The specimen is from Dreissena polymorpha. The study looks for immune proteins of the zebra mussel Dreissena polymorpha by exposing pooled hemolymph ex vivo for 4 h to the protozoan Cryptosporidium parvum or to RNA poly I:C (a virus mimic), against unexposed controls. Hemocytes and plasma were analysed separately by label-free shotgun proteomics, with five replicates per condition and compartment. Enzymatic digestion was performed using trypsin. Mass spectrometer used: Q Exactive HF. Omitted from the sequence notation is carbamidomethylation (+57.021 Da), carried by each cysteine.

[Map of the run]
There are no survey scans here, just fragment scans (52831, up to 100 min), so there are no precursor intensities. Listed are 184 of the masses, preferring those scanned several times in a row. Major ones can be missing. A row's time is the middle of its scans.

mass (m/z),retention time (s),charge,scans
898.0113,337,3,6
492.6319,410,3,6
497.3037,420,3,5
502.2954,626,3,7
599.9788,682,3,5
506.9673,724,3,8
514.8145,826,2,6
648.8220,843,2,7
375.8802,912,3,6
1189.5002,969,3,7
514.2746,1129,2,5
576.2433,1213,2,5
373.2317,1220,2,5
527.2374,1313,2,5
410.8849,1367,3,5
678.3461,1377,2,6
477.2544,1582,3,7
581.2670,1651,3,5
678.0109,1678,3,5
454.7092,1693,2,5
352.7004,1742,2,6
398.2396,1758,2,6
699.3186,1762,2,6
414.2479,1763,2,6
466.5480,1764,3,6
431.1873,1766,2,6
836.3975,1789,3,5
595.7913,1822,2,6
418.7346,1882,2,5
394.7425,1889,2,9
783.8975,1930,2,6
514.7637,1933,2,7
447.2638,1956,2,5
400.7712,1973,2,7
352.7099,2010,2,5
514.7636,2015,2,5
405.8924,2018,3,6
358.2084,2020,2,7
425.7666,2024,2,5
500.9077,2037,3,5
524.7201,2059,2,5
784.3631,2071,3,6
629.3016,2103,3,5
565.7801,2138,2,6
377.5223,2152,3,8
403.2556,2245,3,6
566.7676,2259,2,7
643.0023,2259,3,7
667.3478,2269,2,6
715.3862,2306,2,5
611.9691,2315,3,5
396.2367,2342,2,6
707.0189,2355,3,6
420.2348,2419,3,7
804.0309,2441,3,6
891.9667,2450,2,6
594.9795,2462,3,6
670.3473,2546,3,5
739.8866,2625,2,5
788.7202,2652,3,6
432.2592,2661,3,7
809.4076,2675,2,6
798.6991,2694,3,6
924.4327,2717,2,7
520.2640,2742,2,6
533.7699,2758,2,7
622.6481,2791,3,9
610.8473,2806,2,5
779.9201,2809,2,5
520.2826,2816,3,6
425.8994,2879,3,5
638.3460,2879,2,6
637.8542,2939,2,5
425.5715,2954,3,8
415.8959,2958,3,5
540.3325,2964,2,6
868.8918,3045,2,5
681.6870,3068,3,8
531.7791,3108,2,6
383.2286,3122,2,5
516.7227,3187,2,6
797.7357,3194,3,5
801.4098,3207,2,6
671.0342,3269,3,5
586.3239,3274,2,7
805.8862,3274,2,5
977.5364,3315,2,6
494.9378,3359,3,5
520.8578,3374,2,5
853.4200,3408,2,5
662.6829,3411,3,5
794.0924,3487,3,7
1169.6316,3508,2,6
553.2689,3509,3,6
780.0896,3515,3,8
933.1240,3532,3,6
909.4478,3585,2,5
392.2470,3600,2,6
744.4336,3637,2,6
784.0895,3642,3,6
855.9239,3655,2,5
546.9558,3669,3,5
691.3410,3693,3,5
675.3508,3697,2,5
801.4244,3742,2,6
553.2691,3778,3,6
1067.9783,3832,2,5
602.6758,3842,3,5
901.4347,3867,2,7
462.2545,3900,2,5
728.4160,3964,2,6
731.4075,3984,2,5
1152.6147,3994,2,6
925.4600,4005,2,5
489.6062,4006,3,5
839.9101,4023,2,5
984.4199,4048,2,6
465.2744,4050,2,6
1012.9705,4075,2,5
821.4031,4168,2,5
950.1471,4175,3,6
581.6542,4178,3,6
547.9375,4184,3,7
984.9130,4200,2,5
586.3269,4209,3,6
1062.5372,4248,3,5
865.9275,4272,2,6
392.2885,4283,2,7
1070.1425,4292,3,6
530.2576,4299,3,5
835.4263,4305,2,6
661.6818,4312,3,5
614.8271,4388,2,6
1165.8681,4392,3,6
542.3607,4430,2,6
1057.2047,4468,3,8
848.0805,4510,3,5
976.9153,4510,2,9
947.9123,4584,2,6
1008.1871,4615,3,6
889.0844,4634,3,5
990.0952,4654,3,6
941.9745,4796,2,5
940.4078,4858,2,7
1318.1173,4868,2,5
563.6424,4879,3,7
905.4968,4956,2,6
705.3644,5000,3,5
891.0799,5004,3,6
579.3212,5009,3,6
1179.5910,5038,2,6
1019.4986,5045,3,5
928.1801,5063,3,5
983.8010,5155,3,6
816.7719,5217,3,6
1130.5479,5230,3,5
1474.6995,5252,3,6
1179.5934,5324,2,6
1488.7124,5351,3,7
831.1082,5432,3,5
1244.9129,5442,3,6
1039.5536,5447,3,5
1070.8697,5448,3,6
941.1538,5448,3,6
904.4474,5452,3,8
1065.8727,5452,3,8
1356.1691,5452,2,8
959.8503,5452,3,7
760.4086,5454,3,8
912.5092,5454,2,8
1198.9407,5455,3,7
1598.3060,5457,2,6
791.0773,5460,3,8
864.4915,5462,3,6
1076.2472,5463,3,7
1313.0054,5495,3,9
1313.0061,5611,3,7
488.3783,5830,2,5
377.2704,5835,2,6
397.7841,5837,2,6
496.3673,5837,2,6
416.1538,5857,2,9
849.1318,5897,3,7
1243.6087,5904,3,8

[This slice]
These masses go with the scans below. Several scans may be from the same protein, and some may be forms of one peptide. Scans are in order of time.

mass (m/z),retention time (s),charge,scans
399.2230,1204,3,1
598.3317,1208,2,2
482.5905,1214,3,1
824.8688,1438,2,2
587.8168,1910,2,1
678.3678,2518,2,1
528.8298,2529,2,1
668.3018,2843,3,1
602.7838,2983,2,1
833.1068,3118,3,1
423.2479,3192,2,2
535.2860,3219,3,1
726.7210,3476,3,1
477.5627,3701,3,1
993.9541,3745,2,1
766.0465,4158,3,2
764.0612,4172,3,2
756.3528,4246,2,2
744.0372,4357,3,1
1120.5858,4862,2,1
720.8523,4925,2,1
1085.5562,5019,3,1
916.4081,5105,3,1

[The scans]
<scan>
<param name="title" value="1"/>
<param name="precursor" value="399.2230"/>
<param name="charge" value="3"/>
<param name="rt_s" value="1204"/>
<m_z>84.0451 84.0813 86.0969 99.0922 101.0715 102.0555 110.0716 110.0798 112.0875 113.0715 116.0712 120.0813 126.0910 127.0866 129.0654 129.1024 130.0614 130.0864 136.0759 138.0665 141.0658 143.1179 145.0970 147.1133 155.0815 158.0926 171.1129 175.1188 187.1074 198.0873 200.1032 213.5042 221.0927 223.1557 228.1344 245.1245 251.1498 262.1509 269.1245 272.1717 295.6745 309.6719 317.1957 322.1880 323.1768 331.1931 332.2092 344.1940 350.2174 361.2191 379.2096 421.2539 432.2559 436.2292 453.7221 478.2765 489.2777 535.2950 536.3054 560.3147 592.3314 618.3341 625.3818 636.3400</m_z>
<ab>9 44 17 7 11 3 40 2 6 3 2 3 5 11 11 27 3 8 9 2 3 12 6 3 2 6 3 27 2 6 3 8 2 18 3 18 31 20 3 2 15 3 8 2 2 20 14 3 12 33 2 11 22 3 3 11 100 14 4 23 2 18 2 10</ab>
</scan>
First choice: HLVAGGTAGAVSR, firm
Protein: EF-hand domain-containing protein (DPMN_154552, A0A9D4FNP6)
Annotated peaks:
Imm-L/I: 86.10
int(AG-CO): 101.07
Imm-H: 110.07
Imm-R-NH3: 112.09
int(AG): 129.07
int(VA-CO): 143.12
y1-NH3: 158.09
int(VA): 171.11
y1: 175.12
int(VS): 187.11
int(AGA): 200.10
a2: 223.16
int(VAG): 228.13
y2-NH3: 245.12
b2: 251.15
y2: 262.15
b7-H2O(2+): 309.67
b3-H2O: 332.21
y3-NH3: 344.19
b3: 350.22
y3: 361.22
b4: 421.25
y4: 432.26
b5: 478.28
y5: 489.28
b6: 535.30
y6: 560.31
b7-H2O: 618.33
b7: 636.34

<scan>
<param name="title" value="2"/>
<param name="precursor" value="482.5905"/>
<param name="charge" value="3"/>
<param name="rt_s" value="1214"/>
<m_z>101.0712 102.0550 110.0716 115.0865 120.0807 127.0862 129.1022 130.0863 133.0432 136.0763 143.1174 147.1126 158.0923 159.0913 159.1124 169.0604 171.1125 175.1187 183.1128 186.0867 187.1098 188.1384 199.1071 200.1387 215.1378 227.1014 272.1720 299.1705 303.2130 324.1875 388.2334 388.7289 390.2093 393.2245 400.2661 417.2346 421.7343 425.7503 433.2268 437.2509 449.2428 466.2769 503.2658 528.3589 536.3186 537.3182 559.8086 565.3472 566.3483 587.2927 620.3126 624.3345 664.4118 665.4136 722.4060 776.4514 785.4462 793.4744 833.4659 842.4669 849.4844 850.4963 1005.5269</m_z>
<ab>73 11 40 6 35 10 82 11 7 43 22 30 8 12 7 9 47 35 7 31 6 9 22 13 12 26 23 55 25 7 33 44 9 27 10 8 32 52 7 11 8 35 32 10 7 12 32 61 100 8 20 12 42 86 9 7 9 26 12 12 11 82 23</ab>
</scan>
First choice: TPEIYGPCKKPR, firm
Protein: Uncharacterized protein (DPMN_162994, A0A9D4EVX8)
Annotated peaks:
Imm-E: 102.06
Imm-C(cam): 133.04
Imm-Y: 136.08
y1-NH3: 158.09
a2: 171.11
y1: 175.12
b2: 199.11
y2: 272.17
y6(2+): 393.22
y3: 400.27
y7(2+): 421.73
y8(2+): 503.27
y4: 528.36
y9(2+): 559.81
y10(2+): 624.33
y6: 785.45
y7: 842.47
y8: 1005.53
Probably co-isolated: LGQVVYRK (2+, m/z 481.79): y1 147.11, b3 299.17, y2 303.21, y3 466.28, y4 565.35, y5 664.41

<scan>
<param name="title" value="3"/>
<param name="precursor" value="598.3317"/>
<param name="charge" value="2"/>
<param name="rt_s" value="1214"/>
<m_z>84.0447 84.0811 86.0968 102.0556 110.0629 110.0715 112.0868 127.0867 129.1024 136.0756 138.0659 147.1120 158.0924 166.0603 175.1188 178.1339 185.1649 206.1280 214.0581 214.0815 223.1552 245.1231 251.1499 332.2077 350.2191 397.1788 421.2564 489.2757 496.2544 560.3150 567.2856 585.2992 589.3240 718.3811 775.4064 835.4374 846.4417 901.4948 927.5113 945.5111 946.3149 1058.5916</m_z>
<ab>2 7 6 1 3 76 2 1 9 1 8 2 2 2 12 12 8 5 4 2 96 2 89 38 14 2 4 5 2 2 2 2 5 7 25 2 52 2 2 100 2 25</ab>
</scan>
The same neutral mass as scan 1, in a different charge state and at about the same time. Recurring here: scan 1's b2, b3, b4, y1, y5 and y6.
First choice: HLVAGGTAGAVSR, firm
Protein: EF-hand domain-containing protein (DPMN_154552, A0A9D4FNP6)
Annotated peaks:
Imm-L/I: 86.10
Imm-H: 110.07
Imm-R-NH3: 112.09
y1-NH3: 158.09
y1: 175.12
a2: 223.16
y2-NH3: 245.12
b2: 251.15
b3-H2O: 332.21
b3: 350.22
b4: 421.26
y5: 489.28
y6: 560.32
precursor-H2O(2+): 589.32
y8: 718.38
y9: 775.41
b10: 835.44
y10: 846.44
y11-H2O: 927.51
y11: 945.51
y12: 1058.59

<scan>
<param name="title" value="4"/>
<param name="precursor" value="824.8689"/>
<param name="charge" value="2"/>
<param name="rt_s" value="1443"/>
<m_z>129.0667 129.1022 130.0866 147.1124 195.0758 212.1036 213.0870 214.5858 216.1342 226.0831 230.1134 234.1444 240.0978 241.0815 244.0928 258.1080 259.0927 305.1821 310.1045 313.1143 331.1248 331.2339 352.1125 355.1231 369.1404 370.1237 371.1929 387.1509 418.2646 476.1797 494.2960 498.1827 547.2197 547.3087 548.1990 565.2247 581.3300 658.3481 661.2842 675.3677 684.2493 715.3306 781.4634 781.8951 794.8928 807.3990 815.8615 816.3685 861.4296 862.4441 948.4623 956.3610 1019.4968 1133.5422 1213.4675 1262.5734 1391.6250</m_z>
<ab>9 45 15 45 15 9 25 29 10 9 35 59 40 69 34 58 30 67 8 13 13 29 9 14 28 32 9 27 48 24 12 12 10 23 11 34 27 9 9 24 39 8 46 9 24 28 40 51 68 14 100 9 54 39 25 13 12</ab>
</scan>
First choice: QEEENASGEQELASK, firm
Protein: Pur-alpha (DPMN_006504, A0A9D4MUA2)
Annotated peaks:
y1-H2O: 129.10
y1-NH3: 130.09
y1: 147.11
y2-H2O: 216.13
int(EN-H2O): 226.08
a2: 230.11
y2: 234.14
b2-H2O: 240.10
b2-NH3: 241.08
int(EN): 244.09
b2: 258.11
int(EE): 259.09
y3: 305.18
b3-H2O: 369.14
b3-NH3: 370.12
int(QEL): 371.19
b3: 387.15
y4: 418.26
b4-H2O: 498.18
y5: 547.31
y6: 675.37
b6-NH3: 684.25
precursor-H2O(2+): 815.86
precursor-H2O(2+) iso1: 816.37
y8: 861.43
y9: 948.46
b9-H2O: 956.36
y10: 1019.50
y11: 1133.54
b11-H2O: 1213.47
y12: 1262.57
y13: 1391.63

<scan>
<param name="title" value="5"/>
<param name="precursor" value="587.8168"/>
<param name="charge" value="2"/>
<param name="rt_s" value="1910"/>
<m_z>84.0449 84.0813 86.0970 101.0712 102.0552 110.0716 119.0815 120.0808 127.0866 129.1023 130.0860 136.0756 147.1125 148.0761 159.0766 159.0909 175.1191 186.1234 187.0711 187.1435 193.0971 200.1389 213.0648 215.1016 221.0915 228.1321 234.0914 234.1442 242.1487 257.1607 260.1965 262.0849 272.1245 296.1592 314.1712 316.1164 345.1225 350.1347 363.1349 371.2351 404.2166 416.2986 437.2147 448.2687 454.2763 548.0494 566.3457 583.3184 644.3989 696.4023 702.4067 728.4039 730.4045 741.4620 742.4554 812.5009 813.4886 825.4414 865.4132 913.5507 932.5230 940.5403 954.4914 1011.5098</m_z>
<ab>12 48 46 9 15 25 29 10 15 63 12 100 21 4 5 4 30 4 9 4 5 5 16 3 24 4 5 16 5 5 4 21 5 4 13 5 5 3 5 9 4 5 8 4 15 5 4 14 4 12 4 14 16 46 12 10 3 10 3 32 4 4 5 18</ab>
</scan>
First choice: TCTAPLDRLK, firm
Protein: EF-hand domain-containing protein (DPMN_154552, A0A9D4FNP6)
Annotated peaks:
Imm-K-NH3: 84.08
Imm-L/I: 86.10
y1-H2O: 129.10
y1-NH3: 130.09
y1: 147.11
a2: 234.09
y2: 260.20
b2: 262.08
b3-H2O: 345.12
b3: 363.13
y6(2+): 371.24
y3: 416.30
y8-H2O(2+): 448.27
y5: 644.40
y6: 741.46
y7: 812.50
y8: 913.55
b9-NH3: 1011.51

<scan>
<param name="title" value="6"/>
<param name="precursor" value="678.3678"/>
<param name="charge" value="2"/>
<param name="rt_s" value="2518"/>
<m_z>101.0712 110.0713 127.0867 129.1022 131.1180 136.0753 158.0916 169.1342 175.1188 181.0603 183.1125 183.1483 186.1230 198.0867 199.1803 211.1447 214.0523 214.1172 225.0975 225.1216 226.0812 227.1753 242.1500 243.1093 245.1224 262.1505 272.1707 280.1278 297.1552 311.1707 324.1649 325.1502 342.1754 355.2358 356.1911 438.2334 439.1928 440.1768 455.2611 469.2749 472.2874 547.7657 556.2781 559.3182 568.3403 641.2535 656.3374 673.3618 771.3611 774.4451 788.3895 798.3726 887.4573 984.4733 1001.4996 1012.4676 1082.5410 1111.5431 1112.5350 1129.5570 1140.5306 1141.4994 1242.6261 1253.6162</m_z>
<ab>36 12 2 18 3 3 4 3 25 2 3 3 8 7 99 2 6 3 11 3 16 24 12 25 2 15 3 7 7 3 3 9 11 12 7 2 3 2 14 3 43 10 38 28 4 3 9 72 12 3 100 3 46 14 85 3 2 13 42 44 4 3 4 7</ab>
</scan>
First choice: IIQNVDNSPLSR, firm
Protein: Peptidase M16 N-terminal domain-containing protein (DPMN_026817, A0A9D4LU38)
Annotated peaks:
Imm-Q: 101.07
y1-NH3: 158.09
y1: 175.12
int(PL-CO): 183.15
int(NV-CO): 186.12
a2: 199.18
int(PL): 211.14
int(NV): 214.12
b2: 227.18
int(IQ): 242.15
int(QN): 243.11
y2-NH3: 245.12
y2: 262.15
int(QNV): 342.18
b3: 355.24
int(IQN): 356.19
y4-NH3: 455.26
b4: 469.27
y4: 472.29
y10-H2O(2+): 556.28
y5: 559.32
b5: 568.34
y6-NH3: 656.34
y6: 673.36
y7-NH3: 771.36
y7: 788.39
y8: 887.46
y9-NH3: 984.47
y9: 1001.50
y10-H2O: 1111.54
y10-NH3: 1112.54
y10: 1129.56

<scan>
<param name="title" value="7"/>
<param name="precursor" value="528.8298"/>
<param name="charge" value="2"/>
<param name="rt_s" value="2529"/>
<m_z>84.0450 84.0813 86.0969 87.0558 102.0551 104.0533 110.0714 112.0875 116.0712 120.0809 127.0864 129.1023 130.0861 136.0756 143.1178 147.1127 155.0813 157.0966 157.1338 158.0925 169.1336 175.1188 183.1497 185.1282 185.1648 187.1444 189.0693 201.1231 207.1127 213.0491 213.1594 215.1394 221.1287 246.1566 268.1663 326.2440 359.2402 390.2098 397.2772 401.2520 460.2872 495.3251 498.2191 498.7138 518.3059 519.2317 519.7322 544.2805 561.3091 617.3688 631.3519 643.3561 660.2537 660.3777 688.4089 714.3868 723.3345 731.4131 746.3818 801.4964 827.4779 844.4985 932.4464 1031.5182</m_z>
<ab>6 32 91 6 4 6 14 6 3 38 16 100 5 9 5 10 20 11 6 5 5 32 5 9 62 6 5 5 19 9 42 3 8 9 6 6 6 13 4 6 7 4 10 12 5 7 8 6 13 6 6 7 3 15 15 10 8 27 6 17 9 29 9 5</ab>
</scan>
First choice: VIIAVK(+43.01)AGSR, good
Protein: Peptidase M16 N-terminal domain-containing protein (DPMN_026817, A0A9D4LU38)
Annotated peaks:
Imm-L/I: 86.10
Imm-R-NH3: 112.09
int(IA-CO): 157.13
y1-NH3: 158.09
y1: 175.12
int(IA): 185.13
a2: 185.16
b2: 213.16
b3: 326.24
y4: 390.21
b4: 397.28
y5-NH3: 544.28
y5: 561.31
y6-NH3: 643.36
y6: 660.38
y7-NH3: 714.39
y7: 731.41
y8-NH3: 827.48
y8: 844.50

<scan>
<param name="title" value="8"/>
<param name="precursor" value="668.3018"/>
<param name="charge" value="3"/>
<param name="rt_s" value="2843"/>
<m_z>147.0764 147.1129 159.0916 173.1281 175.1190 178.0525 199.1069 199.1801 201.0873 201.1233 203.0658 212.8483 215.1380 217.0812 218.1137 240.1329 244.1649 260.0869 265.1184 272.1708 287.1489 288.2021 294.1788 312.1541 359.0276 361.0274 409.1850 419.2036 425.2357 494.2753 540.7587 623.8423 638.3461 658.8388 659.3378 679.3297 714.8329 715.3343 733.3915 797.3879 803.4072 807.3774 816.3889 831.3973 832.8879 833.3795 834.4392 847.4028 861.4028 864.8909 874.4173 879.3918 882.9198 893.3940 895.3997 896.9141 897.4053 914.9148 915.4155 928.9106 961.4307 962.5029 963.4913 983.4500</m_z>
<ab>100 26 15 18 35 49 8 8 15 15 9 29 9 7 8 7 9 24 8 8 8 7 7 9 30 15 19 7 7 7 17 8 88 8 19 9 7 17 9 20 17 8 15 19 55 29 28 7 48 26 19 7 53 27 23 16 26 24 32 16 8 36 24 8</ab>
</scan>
First choice: FRDM(+15.99)LSEFTERGQDGAQ, firm
Protein: Pur-alpha (DPMN_006504, A0A9D4MUA2)
Annotated peaks:
y1: 147.08
y2-NH3: 201.09
y2: 218.11
b2-NH3: 287.15
b3: 419.20
b5: 679.33
b11(2+): 714.83
b13(2+): 807.38
b7-CH4SO: 831.40
b14(2+): 864.89
b15(2+): 893.39
b7: 895.40
b16(2+): 928.91
y9: 961.43

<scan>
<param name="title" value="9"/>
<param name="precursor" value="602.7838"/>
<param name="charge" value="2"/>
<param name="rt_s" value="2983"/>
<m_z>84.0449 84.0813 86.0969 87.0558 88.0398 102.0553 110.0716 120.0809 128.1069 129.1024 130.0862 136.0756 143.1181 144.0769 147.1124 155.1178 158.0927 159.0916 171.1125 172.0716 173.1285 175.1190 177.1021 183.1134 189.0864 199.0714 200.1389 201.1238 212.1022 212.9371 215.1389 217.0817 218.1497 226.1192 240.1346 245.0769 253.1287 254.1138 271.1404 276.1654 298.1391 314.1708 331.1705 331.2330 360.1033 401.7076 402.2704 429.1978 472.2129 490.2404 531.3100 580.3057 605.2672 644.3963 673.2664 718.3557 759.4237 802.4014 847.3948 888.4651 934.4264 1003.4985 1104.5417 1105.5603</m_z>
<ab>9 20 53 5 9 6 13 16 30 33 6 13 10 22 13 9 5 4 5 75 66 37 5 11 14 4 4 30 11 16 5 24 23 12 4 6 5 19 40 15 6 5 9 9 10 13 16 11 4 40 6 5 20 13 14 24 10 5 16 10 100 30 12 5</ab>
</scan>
First choice: NGVSEIDWER, firm
Protein: Peptidase M16 N-terminal domain-containing protein (DPMN_026817, A0A9D4LU38)
Annotated peaks:
Imm-E-H2O: 84.04
Imm-L/I: 86.10
a1: 87.06
Imm-D: 88.04
Imm-E: 102.06
a2: 144.08
y1-NH3: 158.09
Imm-W: 159.09
b2: 172.07
y1: 175.12
int(SE-CO): 189.09
int(SE-H2O): 199.07
int(SE): 217.08
b3-H2O: 253.13
b3-NH3: 254.11
b3: 271.14
y3: 490.24
y4: 605.27
y5: 718.36
y6: 847.39
y7: 934.43
Probably co-isolated: VTDEDLEAIAK (2+, m/z 602.31): y1 147.11, b2 201.12, y2 218.15, y3 331.23, y4 402.27, y5 531.31, y6 644.40, y7 759.42, y8 888.47, y9 1003.50, y10 1104.54

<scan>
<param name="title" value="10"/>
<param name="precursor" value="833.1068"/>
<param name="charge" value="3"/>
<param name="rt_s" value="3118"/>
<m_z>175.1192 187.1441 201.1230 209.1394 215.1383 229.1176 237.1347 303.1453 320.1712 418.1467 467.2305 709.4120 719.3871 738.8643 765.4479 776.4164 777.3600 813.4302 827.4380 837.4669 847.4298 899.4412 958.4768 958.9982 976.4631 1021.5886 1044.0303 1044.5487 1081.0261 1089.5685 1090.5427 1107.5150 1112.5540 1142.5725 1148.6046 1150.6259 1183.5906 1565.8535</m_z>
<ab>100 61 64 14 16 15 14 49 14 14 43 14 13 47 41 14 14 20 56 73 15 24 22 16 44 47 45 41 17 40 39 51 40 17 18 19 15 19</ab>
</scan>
First choice: YREAQERPVAFEALGAGLQHVR, good
Protein: Uncharacterized protein (DPMN_113168, A0A9D4KHY8)
Annotated peaks:
y1: 175.12
int(HV-CO): 209.14
int(HV): 237.13
b2-NH3: 303.15
b2: 320.17
b7(2+): 467.23
y6: 709.41
b12(2+): 738.86
b6: 777.36
precursor-NH3(3+): 827.44
y8: 837.47
y10: 1021.59
b19(2+): 1044.03
y20(2+): 1089.57
b20(2+): 1112.55
y11: 1150.63
b10-NH3: 1183.59

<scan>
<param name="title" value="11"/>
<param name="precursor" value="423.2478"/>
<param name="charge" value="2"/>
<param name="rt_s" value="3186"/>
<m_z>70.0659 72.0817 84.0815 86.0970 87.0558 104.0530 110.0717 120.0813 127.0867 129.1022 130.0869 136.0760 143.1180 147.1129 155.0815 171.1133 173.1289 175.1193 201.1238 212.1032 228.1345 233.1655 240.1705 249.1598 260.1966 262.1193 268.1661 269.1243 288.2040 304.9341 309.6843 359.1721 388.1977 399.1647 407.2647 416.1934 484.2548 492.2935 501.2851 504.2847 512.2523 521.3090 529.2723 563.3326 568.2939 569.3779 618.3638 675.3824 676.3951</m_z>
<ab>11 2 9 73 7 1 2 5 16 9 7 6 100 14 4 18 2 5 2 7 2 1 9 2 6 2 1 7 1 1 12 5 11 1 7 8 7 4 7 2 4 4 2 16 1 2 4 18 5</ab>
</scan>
First choice: GLGPNFLK, firm
Protein: EF-hand domain-containing protein (DPMN_154552, A0A9D4FNP6)
Annotated peaks:
Imm-P: 70.07
Imm-K-NH3: 84.08
Imm-L/I: 86.10
Imm-N: 87.06
Imm-F: 120.08
int(GP-CO): 127.09
y1-H2O: 129.10
y1-NH3: 130.09
a2: 143.12
y1: 147.11
int(GP): 155.08
b2: 171.11
int(PN): 212.10
b3: 228.13
y2: 260.20
int(NF): 262.12
int(LGP): 268.17
int(GPN): 269.12
y5(2+): 309.68
int(PNF): 359.17
y3: 407.26
int(GPNF): 416.19
y4-NH3: 504.28
y4: 521.31
b6-H2O: 568.29
y5: 618.36
y6: 675.38

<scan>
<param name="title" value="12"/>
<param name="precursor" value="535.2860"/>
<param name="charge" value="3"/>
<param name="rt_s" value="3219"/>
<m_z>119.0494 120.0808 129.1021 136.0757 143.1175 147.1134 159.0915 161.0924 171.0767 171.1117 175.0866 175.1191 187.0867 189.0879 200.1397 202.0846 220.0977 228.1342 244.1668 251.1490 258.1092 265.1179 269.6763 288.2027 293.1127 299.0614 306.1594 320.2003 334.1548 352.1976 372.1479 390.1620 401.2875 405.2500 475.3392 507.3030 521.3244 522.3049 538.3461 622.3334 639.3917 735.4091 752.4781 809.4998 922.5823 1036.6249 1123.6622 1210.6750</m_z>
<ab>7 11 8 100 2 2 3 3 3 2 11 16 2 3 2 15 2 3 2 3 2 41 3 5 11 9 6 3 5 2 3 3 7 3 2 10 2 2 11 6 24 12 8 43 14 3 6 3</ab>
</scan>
First choice: YETSSNLGITHLIR, firm
Protein: Peptidase M16 N-terminal domain-containing protein (DPMN_026817, A0A9D4LU38)
Annotated peaks:
Imm-Y: 136.08
int(LG-CO): 143.12
int(TS-CO): 161.09
int(TS-H2O): 171.08
int(LG): 171.11
y1: 175.12
int(TS): 189.09
int(NL-CO): 200.14
int(NL): 228.13
int(HL): 251.15
a2: 265.12
y4(2+): 269.68
y2: 288.20
b2: 293.11
y5(2+): 320.20
int(ITH): 352.20
int(TSSN): 390.16
y3: 401.29
y7(2+): 405.25
y4-NH3: 521.32
y4: 538.35
y5: 639.39
y6: 752.48
y7: 809.50
y8: 922.58
y9: 1036.62
y10: 1123.66

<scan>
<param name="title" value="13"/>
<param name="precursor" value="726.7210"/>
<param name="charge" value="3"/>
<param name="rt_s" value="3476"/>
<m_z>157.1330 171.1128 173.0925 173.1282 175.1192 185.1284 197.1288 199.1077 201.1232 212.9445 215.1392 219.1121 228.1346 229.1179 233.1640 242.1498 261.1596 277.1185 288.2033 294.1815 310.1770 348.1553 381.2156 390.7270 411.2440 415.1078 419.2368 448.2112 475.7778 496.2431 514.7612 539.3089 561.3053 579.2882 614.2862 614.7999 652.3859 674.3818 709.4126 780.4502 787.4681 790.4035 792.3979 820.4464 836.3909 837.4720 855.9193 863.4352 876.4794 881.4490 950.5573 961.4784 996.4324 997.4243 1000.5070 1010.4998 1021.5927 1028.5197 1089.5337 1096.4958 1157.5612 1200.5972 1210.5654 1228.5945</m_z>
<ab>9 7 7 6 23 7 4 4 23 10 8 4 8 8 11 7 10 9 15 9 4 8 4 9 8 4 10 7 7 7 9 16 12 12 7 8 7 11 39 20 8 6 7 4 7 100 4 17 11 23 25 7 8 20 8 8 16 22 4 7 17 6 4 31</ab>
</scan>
Compared with scan 10, the neutral mass is about 319.16 Da lighter. The peaks in common include that scan's y1, y6, y8 and y10. Moved by the same mass, divided by the ion's charge: that scan's b12(2+) to 579.29 (b10(2+) here).
First choice: EAQERPVAFEALGAGLQHVR, firm
Protein: Uncharacterized protein (DPMN_113168, A0A9D4KHY8)
Annotated peaks:
int(AL-CO): 157.13
int(VA): 171.11
a2: 173.09
y1: 175.12
int(AL): 185.13
int(PV): 197.13
int(AF): 219.11
int(LQ): 242.15
int(FE): 277.12
int(AFE): 348.16
y7(2+): 390.73
y3: 411.24
y8(2+): 419.24
y9(2+): 475.78
b9(2+): 514.76
y4: 539.31
b10(2+): 579.29
b5: 614.29
b11(2+): 614.80
y5: 652.39
y6: 709.41
y7: 780.45
b7-H2O: 792.40
y8-NH3: 820.45
y8: 837.47
b8-H2O: 863.44
b8: 881.45
y9: 950.56
b9-H2O: 1010.50
y10: 1021.59
b9: 1028.52
b10: 1157.56
a11: 1200.60
b11: 1228.59

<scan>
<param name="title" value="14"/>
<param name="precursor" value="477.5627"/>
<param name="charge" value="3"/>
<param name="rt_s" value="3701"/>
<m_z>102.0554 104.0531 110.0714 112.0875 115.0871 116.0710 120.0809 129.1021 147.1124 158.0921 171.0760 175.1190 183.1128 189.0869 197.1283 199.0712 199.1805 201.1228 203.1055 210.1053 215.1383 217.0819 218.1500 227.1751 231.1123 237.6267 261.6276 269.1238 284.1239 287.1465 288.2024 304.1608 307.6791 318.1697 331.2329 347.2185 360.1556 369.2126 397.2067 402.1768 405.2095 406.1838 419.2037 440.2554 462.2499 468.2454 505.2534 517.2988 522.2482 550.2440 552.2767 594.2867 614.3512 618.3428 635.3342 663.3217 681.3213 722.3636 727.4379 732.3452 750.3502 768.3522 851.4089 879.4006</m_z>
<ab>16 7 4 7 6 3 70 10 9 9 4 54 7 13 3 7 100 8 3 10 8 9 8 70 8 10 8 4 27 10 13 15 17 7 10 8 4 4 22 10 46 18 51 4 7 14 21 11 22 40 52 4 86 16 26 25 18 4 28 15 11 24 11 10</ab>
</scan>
First choice: FRDMLSEFTER, firm
Protein: Pur-alpha (DPMN_006504, A0A9D4MUA2)
Annotated peaks:
Imm-E: 102.06
Imm-M: 104.05
Imm-R-NH3: 112.09
Imm-F: 120.08
y1-NH3: 158.09
y1: 175.12
int(LS-H2O): 183.11
int(SE-CO): 189.09
int(SE-H2O): 199.07
int(LS): 201.12
y3(2+): 203.11
b3(2+): 210.11
int(SE): 217.08
b2-NH3: 287.15
y2: 304.16
int(DML): 360.16
b3-NH3: 402.18
y3: 405.21
b3: 419.20
a4: 522.25
b4: 550.24
y4: 552.28
a5: 635.33
b5: 663.32
y5: 681.32
b6-H2O: 732.35
y6: 768.35
a7: 851.41
b7: 879.40

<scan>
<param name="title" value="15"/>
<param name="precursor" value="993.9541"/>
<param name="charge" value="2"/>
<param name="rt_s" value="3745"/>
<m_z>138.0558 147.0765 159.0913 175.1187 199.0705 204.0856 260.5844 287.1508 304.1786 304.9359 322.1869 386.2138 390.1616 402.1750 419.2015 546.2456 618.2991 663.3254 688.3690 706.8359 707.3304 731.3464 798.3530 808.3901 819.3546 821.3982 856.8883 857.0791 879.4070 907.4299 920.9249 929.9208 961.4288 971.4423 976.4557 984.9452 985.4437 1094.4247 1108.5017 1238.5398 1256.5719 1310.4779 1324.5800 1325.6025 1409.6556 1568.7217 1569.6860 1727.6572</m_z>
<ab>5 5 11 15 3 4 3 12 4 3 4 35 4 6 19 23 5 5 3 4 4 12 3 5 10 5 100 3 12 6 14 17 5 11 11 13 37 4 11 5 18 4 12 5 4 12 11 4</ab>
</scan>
Against scan 8, the neutral mass is about 15.99 Da lighter. Recurring here: that scan's b3, y1 and y9. Shifted by that mass, divided by the ion's charge: that scan's b5 to 663.33, b7 to 879.41, b11(2+) to 706.84, b14(2+) to 856.89, b16(2+) to 920.92.
First choice: FRDMLSEFTERGQDGAQ, firm
Protein: Pur-alpha (DPMN_006504, A0A9D4MUA2)
Annotated peaks:
y1: 147.08
b2-NH3: 287.15
b2: 304.18
y4: 390.16
b3-NH3: 402.18
b3: 419.20
y10-NH3(2+): 546.25
b5: 663.33
b11(2+): 706.84
y7: 731.35
b14(2+): 856.89
b7: 879.41
b16(2+): 920.92
y9: 961.43
precursor-H2O(2+): 984.95
precursor-NH3(2+): 985.44
y10: 1108.50
b10-H2O: 1238.54
b10: 1256.57
y12: 1324.58
y14: 1568.72

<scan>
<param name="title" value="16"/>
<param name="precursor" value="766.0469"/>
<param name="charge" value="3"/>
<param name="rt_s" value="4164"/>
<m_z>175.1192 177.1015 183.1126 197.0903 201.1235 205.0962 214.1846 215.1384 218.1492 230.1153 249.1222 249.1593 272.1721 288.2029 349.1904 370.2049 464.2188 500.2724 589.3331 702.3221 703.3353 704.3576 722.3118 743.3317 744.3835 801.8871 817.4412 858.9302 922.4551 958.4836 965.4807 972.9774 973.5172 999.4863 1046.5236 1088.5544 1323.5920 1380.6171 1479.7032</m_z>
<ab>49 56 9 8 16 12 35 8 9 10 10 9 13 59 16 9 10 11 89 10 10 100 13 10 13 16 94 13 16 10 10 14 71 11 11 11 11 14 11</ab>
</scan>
First choice: GFFTQIDRNEDGVIDTAEIR, firm
Protein: EF-hand domain-containing protein (DPMN_154552, A0A9D4FNP6)
Annotated peaks:
y1: 175.12
a2: 177.10
b2: 205.10
int(TQ): 230.12
int(FT): 249.12
y2: 288.20
y5: 589.33
y6: 704.36
y13(2+): 744.38
y14(2+): 801.89
y7: 817.44
y16(2+): 922.46
b8: 965.48
y17(2+): 972.98
y9: 973.52
y18(2+): 1046.52
y10: 1088.55
b11: 1323.59
b12: 1380.62
b13: 1479.70

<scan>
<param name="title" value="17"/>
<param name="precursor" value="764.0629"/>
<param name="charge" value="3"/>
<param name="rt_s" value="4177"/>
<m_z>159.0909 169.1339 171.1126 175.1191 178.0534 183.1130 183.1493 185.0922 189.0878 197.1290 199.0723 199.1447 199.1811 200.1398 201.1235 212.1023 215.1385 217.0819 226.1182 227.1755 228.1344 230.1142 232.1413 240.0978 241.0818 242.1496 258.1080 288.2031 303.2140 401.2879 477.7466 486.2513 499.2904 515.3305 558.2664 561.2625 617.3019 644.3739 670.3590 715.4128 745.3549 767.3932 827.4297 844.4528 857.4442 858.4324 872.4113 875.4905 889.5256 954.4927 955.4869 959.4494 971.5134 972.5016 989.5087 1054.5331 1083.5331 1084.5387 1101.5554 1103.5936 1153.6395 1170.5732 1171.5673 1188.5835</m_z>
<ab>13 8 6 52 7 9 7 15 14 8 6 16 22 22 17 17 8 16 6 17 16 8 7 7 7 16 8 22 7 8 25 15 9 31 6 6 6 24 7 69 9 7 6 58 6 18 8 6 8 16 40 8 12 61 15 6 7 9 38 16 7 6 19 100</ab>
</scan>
First choice: QTFKEAGINISEQEAENLLR, firm
Protein: EF-hand domain-containing protein (DPMN_154552, A0A9D4FNP6)
Annotated peaks:
int(GI): 171.11
y1: 175.12
int(IS-H2O): 183.11
int(SE-CO): 189.09
int(SE-H2O): 199.07
int(LL-CO): 199.18
int(IN-CO): 200.14
int(IS): 201.12
b2-H2O: 212.10
int(SE): 217.08
int(LL): 227.18
int(IN): 228.13
b2: 230.11
int(EQ-H2O): 240.10
int(AGI): 242.15
int(EQ): 258.11
y2: 288.20
y3: 401.29
b9-H2O(2+): 486.25
y4: 515.33
y5: 644.37
y6: 715.41
b7-NH3: 745.35
y7-NH3: 827.43
y7: 844.45
b8-NH3: 858.43
y8-H2O: 954.49
y8-NH3: 955.49
b9: 989.51
y9: 1101.56
y10-H2O: 1170.57
y10-NH3: 1171.57
y10: 1188.58

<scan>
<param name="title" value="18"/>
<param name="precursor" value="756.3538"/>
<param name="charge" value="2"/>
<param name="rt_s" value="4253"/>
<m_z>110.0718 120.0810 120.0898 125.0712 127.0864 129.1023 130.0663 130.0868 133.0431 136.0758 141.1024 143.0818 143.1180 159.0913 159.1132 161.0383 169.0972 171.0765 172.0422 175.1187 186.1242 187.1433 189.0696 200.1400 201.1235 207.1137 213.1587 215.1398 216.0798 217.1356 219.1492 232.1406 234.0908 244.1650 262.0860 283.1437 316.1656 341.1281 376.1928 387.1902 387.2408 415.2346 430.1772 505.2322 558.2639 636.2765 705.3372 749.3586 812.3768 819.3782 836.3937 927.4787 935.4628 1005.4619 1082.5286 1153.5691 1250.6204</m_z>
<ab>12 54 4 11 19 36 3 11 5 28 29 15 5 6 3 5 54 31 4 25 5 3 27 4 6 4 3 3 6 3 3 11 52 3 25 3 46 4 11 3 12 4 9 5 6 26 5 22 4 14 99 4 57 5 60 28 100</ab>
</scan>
First choice: CTPAFVSLMENSR, firm
Protein: Uncharacterized protein (DPMN_113168, A0A9D4KHY8)
Annotated peaks:
Imm-F: 120.08
a1: 133.04
int(PA-CO): 141.10
int(PA): 169.10
y1: 175.12
int(SL): 201.12
a2: 234.09
b2: 262.09
int(PAF): 316.17
b3-H2O: 341.13
y3: 376.19
int(PAFV): 415.23
b4: 430.18
y4: 505.23
y5: 636.28
y6: 749.36
y7: 836.39
y8: 935.46
y9: 1082.53
y10: 1153.57
y11: 1250.62

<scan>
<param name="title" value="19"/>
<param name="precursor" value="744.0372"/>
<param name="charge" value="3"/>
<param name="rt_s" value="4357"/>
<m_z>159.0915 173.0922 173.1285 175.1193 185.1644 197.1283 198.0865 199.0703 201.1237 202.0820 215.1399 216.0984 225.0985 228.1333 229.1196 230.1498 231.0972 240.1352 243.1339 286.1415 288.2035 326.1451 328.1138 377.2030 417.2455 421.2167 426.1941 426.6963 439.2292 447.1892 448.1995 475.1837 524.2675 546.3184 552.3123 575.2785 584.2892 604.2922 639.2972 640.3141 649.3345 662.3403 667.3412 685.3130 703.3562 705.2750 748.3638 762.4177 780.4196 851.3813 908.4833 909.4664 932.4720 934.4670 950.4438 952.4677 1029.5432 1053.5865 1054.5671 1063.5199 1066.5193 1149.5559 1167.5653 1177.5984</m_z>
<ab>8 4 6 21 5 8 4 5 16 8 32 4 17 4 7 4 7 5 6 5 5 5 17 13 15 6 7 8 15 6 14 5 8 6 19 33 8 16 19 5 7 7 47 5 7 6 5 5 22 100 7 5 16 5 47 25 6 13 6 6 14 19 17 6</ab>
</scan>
First choice: HSTIIDIGDNTIVPDDFTEK, firm
Protein: EF-hand domain-containing protein (DPMN_154552, A0A9D4FNP6)
Annotated peaks:
int(VP): 197.13
int(NT-H2O): 198.09
int(ID-CO): 201.12
int(TI): 215.14
int(NT): 216.10
b2: 225.10
int(ID): 229.12
int(TE): 231.10
int(DIG): 286.14
b3: 326.15
int(PDD): 328.11
y3: 377.20
b4-H2O: 421.22
y7(2+): 426.19
y7(2+) iso1: 426.70
b4: 439.23
int(PDDF): 475.18
y4: 524.27
b5: 552.31
b11-H2O(2+): 575.28
b11(2+): 584.29
y5: 639.30
b6-H2O: 649.33
b6: 667.34
int(PDDFTE): 705.28
b7-H2O: 762.42
b7: 780.42
y7: 851.38
b9-H2O: 934.47
y8: 950.44
b9: 952.47
y9: 1063.52
b10: 1066.52
b11-H2O: 1149.56
b11: 1167.57

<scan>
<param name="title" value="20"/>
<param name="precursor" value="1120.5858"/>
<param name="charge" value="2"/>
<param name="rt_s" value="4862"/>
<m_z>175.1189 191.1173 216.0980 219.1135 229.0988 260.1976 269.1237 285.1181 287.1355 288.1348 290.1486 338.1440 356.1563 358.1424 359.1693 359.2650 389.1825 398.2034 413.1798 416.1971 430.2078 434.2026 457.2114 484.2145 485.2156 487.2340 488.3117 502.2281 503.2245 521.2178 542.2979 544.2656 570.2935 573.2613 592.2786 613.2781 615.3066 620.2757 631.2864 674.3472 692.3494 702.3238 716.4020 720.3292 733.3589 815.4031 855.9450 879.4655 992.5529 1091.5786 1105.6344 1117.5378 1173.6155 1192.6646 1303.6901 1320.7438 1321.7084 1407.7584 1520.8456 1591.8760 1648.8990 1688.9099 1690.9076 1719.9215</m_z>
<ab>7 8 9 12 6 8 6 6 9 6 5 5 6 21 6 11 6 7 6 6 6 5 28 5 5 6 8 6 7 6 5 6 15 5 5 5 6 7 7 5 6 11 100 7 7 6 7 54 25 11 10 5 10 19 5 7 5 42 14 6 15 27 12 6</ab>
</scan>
First choice: FAAGSSAGAISQSIIYPMEVLK, firm
Protein: EF-hand domain-containing protein (DPMN_154552, A0A9D4FNP6)
Annotated peaks:
a2: 191.12
int(SQ): 216.10
b2: 219.11
int(PM): 229.10
y2: 260.20
int(AAGS): 287.14
b3: 290.15
int(PME): 358.14
y3: 359.27
b5-H2O: 416.20
b5: 434.20
int(PMEV): 457.21
y4: 488.31
b6-H2O: 503.22
int(PMEVL): 570.29
b7: 592.28
b8-H2O: 631.29
b9-H2O: 702.32
y6: 716.40
b9: 720.33
b10-H2O: 815.40
y7: 879.47
y8: 992.55
y9: 1105.63
b13-H2O: 1117.54
y10: 1192.66
y11-NH3: 1303.69
y12: 1407.76
y13: 1520.85
y14: 1591.88
y15: 1648.90
y16: 1719.92

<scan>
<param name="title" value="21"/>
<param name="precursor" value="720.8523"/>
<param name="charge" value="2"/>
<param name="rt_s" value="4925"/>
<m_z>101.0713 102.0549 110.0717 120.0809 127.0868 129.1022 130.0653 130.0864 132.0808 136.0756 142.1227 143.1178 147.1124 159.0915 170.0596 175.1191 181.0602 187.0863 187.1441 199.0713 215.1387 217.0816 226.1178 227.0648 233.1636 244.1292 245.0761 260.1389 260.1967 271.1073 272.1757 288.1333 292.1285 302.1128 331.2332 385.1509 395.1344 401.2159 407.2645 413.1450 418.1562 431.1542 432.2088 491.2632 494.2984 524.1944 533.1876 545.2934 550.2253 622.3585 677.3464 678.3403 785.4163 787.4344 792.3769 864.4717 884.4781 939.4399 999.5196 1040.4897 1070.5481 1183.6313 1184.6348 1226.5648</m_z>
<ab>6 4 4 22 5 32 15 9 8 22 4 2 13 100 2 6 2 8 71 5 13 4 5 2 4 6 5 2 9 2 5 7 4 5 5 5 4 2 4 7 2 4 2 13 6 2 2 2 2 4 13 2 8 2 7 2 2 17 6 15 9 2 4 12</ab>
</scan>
First choice: TIWTFDWCALK, firm
Protein: Uncharacterized protein (DPMN_162994, A0A9D4EVX8)
Annotated peaks:
Imm-F: 120.08
y1-H2O: 129.10
y1-NH3: 130.09
y1: 147.11
Imm-W: 159.09
a2: 187.14
b2: 215.14
int(WT-CO): 260.14
y2: 260.20
int(WT): 288.13
int(DW): 302.11
y3: 331.23
b3: 401.22
int(WCA): 418.16
y4: 491.26
int(WTFD): 550.23
y5: 677.35
y6: 792.38
y7: 939.44
y8: 1040.49
y9: 1226.56

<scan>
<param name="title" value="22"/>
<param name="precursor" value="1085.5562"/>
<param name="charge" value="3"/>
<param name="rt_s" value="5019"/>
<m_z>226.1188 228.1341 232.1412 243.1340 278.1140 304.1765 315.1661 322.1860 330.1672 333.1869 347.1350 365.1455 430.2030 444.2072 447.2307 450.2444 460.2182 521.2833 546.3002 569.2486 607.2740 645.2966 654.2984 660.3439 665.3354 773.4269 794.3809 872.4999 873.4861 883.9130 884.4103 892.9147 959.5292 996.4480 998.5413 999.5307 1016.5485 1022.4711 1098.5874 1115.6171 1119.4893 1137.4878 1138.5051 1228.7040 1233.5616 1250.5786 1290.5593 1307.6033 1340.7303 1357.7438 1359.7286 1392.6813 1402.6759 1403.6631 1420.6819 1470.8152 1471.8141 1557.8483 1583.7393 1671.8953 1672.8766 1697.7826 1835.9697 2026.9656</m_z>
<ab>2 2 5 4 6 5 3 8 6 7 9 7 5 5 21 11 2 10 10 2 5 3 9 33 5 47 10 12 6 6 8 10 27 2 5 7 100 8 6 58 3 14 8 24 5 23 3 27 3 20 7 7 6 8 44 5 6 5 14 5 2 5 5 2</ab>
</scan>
First choice: HAIQAGSEGGNDLGIYNSLEIVGSVLNVNTGR, firm
Protein: Peptidase M16 N-terminal domain-containing protein (DPMN_026817, A0A9D4LU38)
Annotated peaks:
int(LN): 228.13
y2: 232.14
int(LE): 243.13
int(YN): 278.11
b3-H2O: 304.18
int(NSL): 315.17
b3: 322.19
int(SLE): 330.17
y3: 333.19
int(YNS-H2O): 347.14
int(YNS): 365.15
y4-NH3: 430.20
int(NSLE): 444.21
y4: 447.23
b4: 450.24
b5: 521.28
y5: 546.30
b12(2+): 569.25
b14-H2O(2+): 645.30
b14(2+): 654.30
y6: 660.34
b7: 665.34
y7: 773.43
b8: 794.38
y8: 872.50
b18-H2O(2+): 883.91
b18-NH3(2+): 884.41
b18(2+): 892.91
y9: 959.53
y10-H2O: 998.54
y10-NH3: 999.53
y10: 1016.55
b11: 1022.47
y11-NH3: 1098.59
y11: 1115.62
b12-H2O: 1119.49
b12: 1137.49
y12: 1228.70
b13-NH3: 1233.56
b13: 1250.58
b14-NH3: 1290.56
b14: 1307.60
y13-NH3: 1340.73
y13: 1357.74
a15: 1392.68
b15-H2O: 1402.68
b15-NH3: 1403.66
b15: 1420.68
y14: 1470.82
y14 iso1: 1471.81
y15: 1557.85
b16: 1583.74
y16: 1671.90
b17: 1697.78
b20: 2026.97

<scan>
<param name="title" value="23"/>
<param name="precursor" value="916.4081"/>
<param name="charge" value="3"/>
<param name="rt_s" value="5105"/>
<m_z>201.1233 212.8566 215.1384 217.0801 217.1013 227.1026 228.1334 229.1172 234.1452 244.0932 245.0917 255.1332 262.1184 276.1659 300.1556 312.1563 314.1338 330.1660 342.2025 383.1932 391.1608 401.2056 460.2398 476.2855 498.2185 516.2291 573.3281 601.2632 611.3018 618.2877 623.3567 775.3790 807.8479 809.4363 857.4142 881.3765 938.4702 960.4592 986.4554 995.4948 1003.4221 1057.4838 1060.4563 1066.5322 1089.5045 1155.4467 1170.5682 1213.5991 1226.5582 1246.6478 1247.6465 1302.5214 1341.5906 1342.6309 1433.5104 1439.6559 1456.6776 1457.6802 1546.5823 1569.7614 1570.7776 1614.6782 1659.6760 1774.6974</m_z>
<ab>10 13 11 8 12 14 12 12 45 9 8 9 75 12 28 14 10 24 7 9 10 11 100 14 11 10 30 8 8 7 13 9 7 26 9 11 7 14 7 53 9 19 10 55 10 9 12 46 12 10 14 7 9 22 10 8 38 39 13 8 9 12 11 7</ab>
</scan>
First choice: DALTDLLDEFGTDDHEGQSDLPESK, firm
Protein: Pur-alpha (DPMN_006504, A0A9D4MUA2)
Annotated peaks:
y2: 234.15
b3: 300.16
int(LTD-H2O): 312.16
int(PES): 314.13
int(LTD): 330.17
int(DLL): 342.20
b4-H2O: 383.19
b4: 401.21
y4: 460.24
b5-H2O: 498.22
b5: 516.23
y5: 573.33
b6-H2O: 611.30
y7: 775.38
y15(2+): 807.85
b8: 857.41
y16(2+): 881.38
y9: 960.46
b9: 986.46
y18(2+): 1003.42
y10: 1089.50
y11: 1226.56
y12: 1341.59
y15: 1614.68

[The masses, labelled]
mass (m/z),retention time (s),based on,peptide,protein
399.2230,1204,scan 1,HLVAGGTAGAVSR,EF-hand domain-containing protein (A0A9D4FNP6)
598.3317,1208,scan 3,HLVAGGTAGAVSR,EF-hand domain-containing protein (A0A9D4FNP6)
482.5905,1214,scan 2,TPEIYGPCKKPR,Uncharacterized protein (A0A9D4EVX8)
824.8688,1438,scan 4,QEEENASGEQELASK,Pur-alpha (A0A9D4MUA2)
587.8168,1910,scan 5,TCTAPLDRLK,EF-hand domain-containing protein (A0A9D4FNP6)
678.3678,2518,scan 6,IIQNVDNSPLSR,Peptidase M16 N-terminal domain-containing protein (A0A9D4LU38)
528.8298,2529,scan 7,VIIAVK(+43.01)AGSR,Peptidase M16 N-terminal domain-containing protein (A0A9D4LU38)
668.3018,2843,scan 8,FRDM(+15.99)LSEFTERGQDGAQ,Pur-alpha (A0A9D4MUA2)
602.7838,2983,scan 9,NGVSEIDWER,Peptidase M16 N-terminal domain-containing protein (A0A9D4LU38)
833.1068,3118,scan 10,YREAQERPVAFEALGAGLQHVR,Uncharacterized protein (A0A9D4KHY8)
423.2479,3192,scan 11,GLGPNFLK,EF-hand domain-containing protein (A0A9D4FNP6)
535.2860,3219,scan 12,YETSSNLGITHLIR,Peptidase M16 N-terminal domain-containing protein (A0A9D4LU38)
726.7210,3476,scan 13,EAQERPVAFEALGAGLQHVR,Uncharacterized protein (A0A9D4KHY8)
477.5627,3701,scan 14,FRDMLSEFTER,Pur-alpha (A0A9D4MUA2)
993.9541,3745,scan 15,FRDMLSEFTERGQDGAQ,Pur-alpha (A0A9D4MUA2)
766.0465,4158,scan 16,GFFTQIDRNEDGVIDTAEIR,EF-hand domain-containing protein (A0A9D4FNP6)
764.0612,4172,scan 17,QTFKEAGINISEQEAENLLR,EF-hand domain-containing protein (A0A9D4FNP6)
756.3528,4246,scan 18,CTPAFVSLMENSR,Uncharacterized protein (A0A9D4KHY8)
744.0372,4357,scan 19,HSTIIDIGDNTIVPDDFTEK,EF-hand domain-containing protein (A0A9D4FNP6)
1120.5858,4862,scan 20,FAAGSSAGAISQSIIYPMEVLK,EF-hand domain-containing protein (A0A9D4FNP6)
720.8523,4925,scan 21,TIWTFDWCALK,Uncharacterized protein (A0A9D4EVX8)
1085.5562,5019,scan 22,HAIQAGSEGGNDLGIYNSLEIVGSVLNVNTGR,Peptidase M16 N-terminal domain-containing protein (A0A9D4LU38)
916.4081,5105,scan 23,DALTDLLDEFGTDDHEGQSDLPESK,Pur-alpha (A0A9D4MUA2)

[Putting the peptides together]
- Scans 1, 3, 5, 11, 16, 17, 19 and 20: 7 peptides of EF-hand domain-containing protein (DPMN_154552, A0A9D4FNP6). These scans cover residues 85-124, 160-179, 189-211, 287-308 and 435-442 of its 474 residues.
- Scans 2 and 21: 2 peptides of Uncharacterized protein (DPMN_162994, A0A9D4EVX8). These scans cover residues 37-59 of its 92 residues.
- Scans 4, 8, 14, 15 and 23: 4 peptides of Pur-alpha (DPMN_006504, A0A9D4MUA2). These scans cover residues 22-36, 162-186 and 231-247 of its 247 residues.
- Scans 6, 7, 9, 12 and 22: 5 peptides of Peptidase M16 N-terminal domain-containing protein (DPMN_026817, A0A9D4LU38). These scans cover residues 48-115 and 143-152 of its 175 residues.
- Scans 10, 13 and 18: 3 peptides of Uncharacterized protein (DPMN_113168, A0A9D4KHY8). These scans cover residues 34-46 and 704-725 of its 855 residues.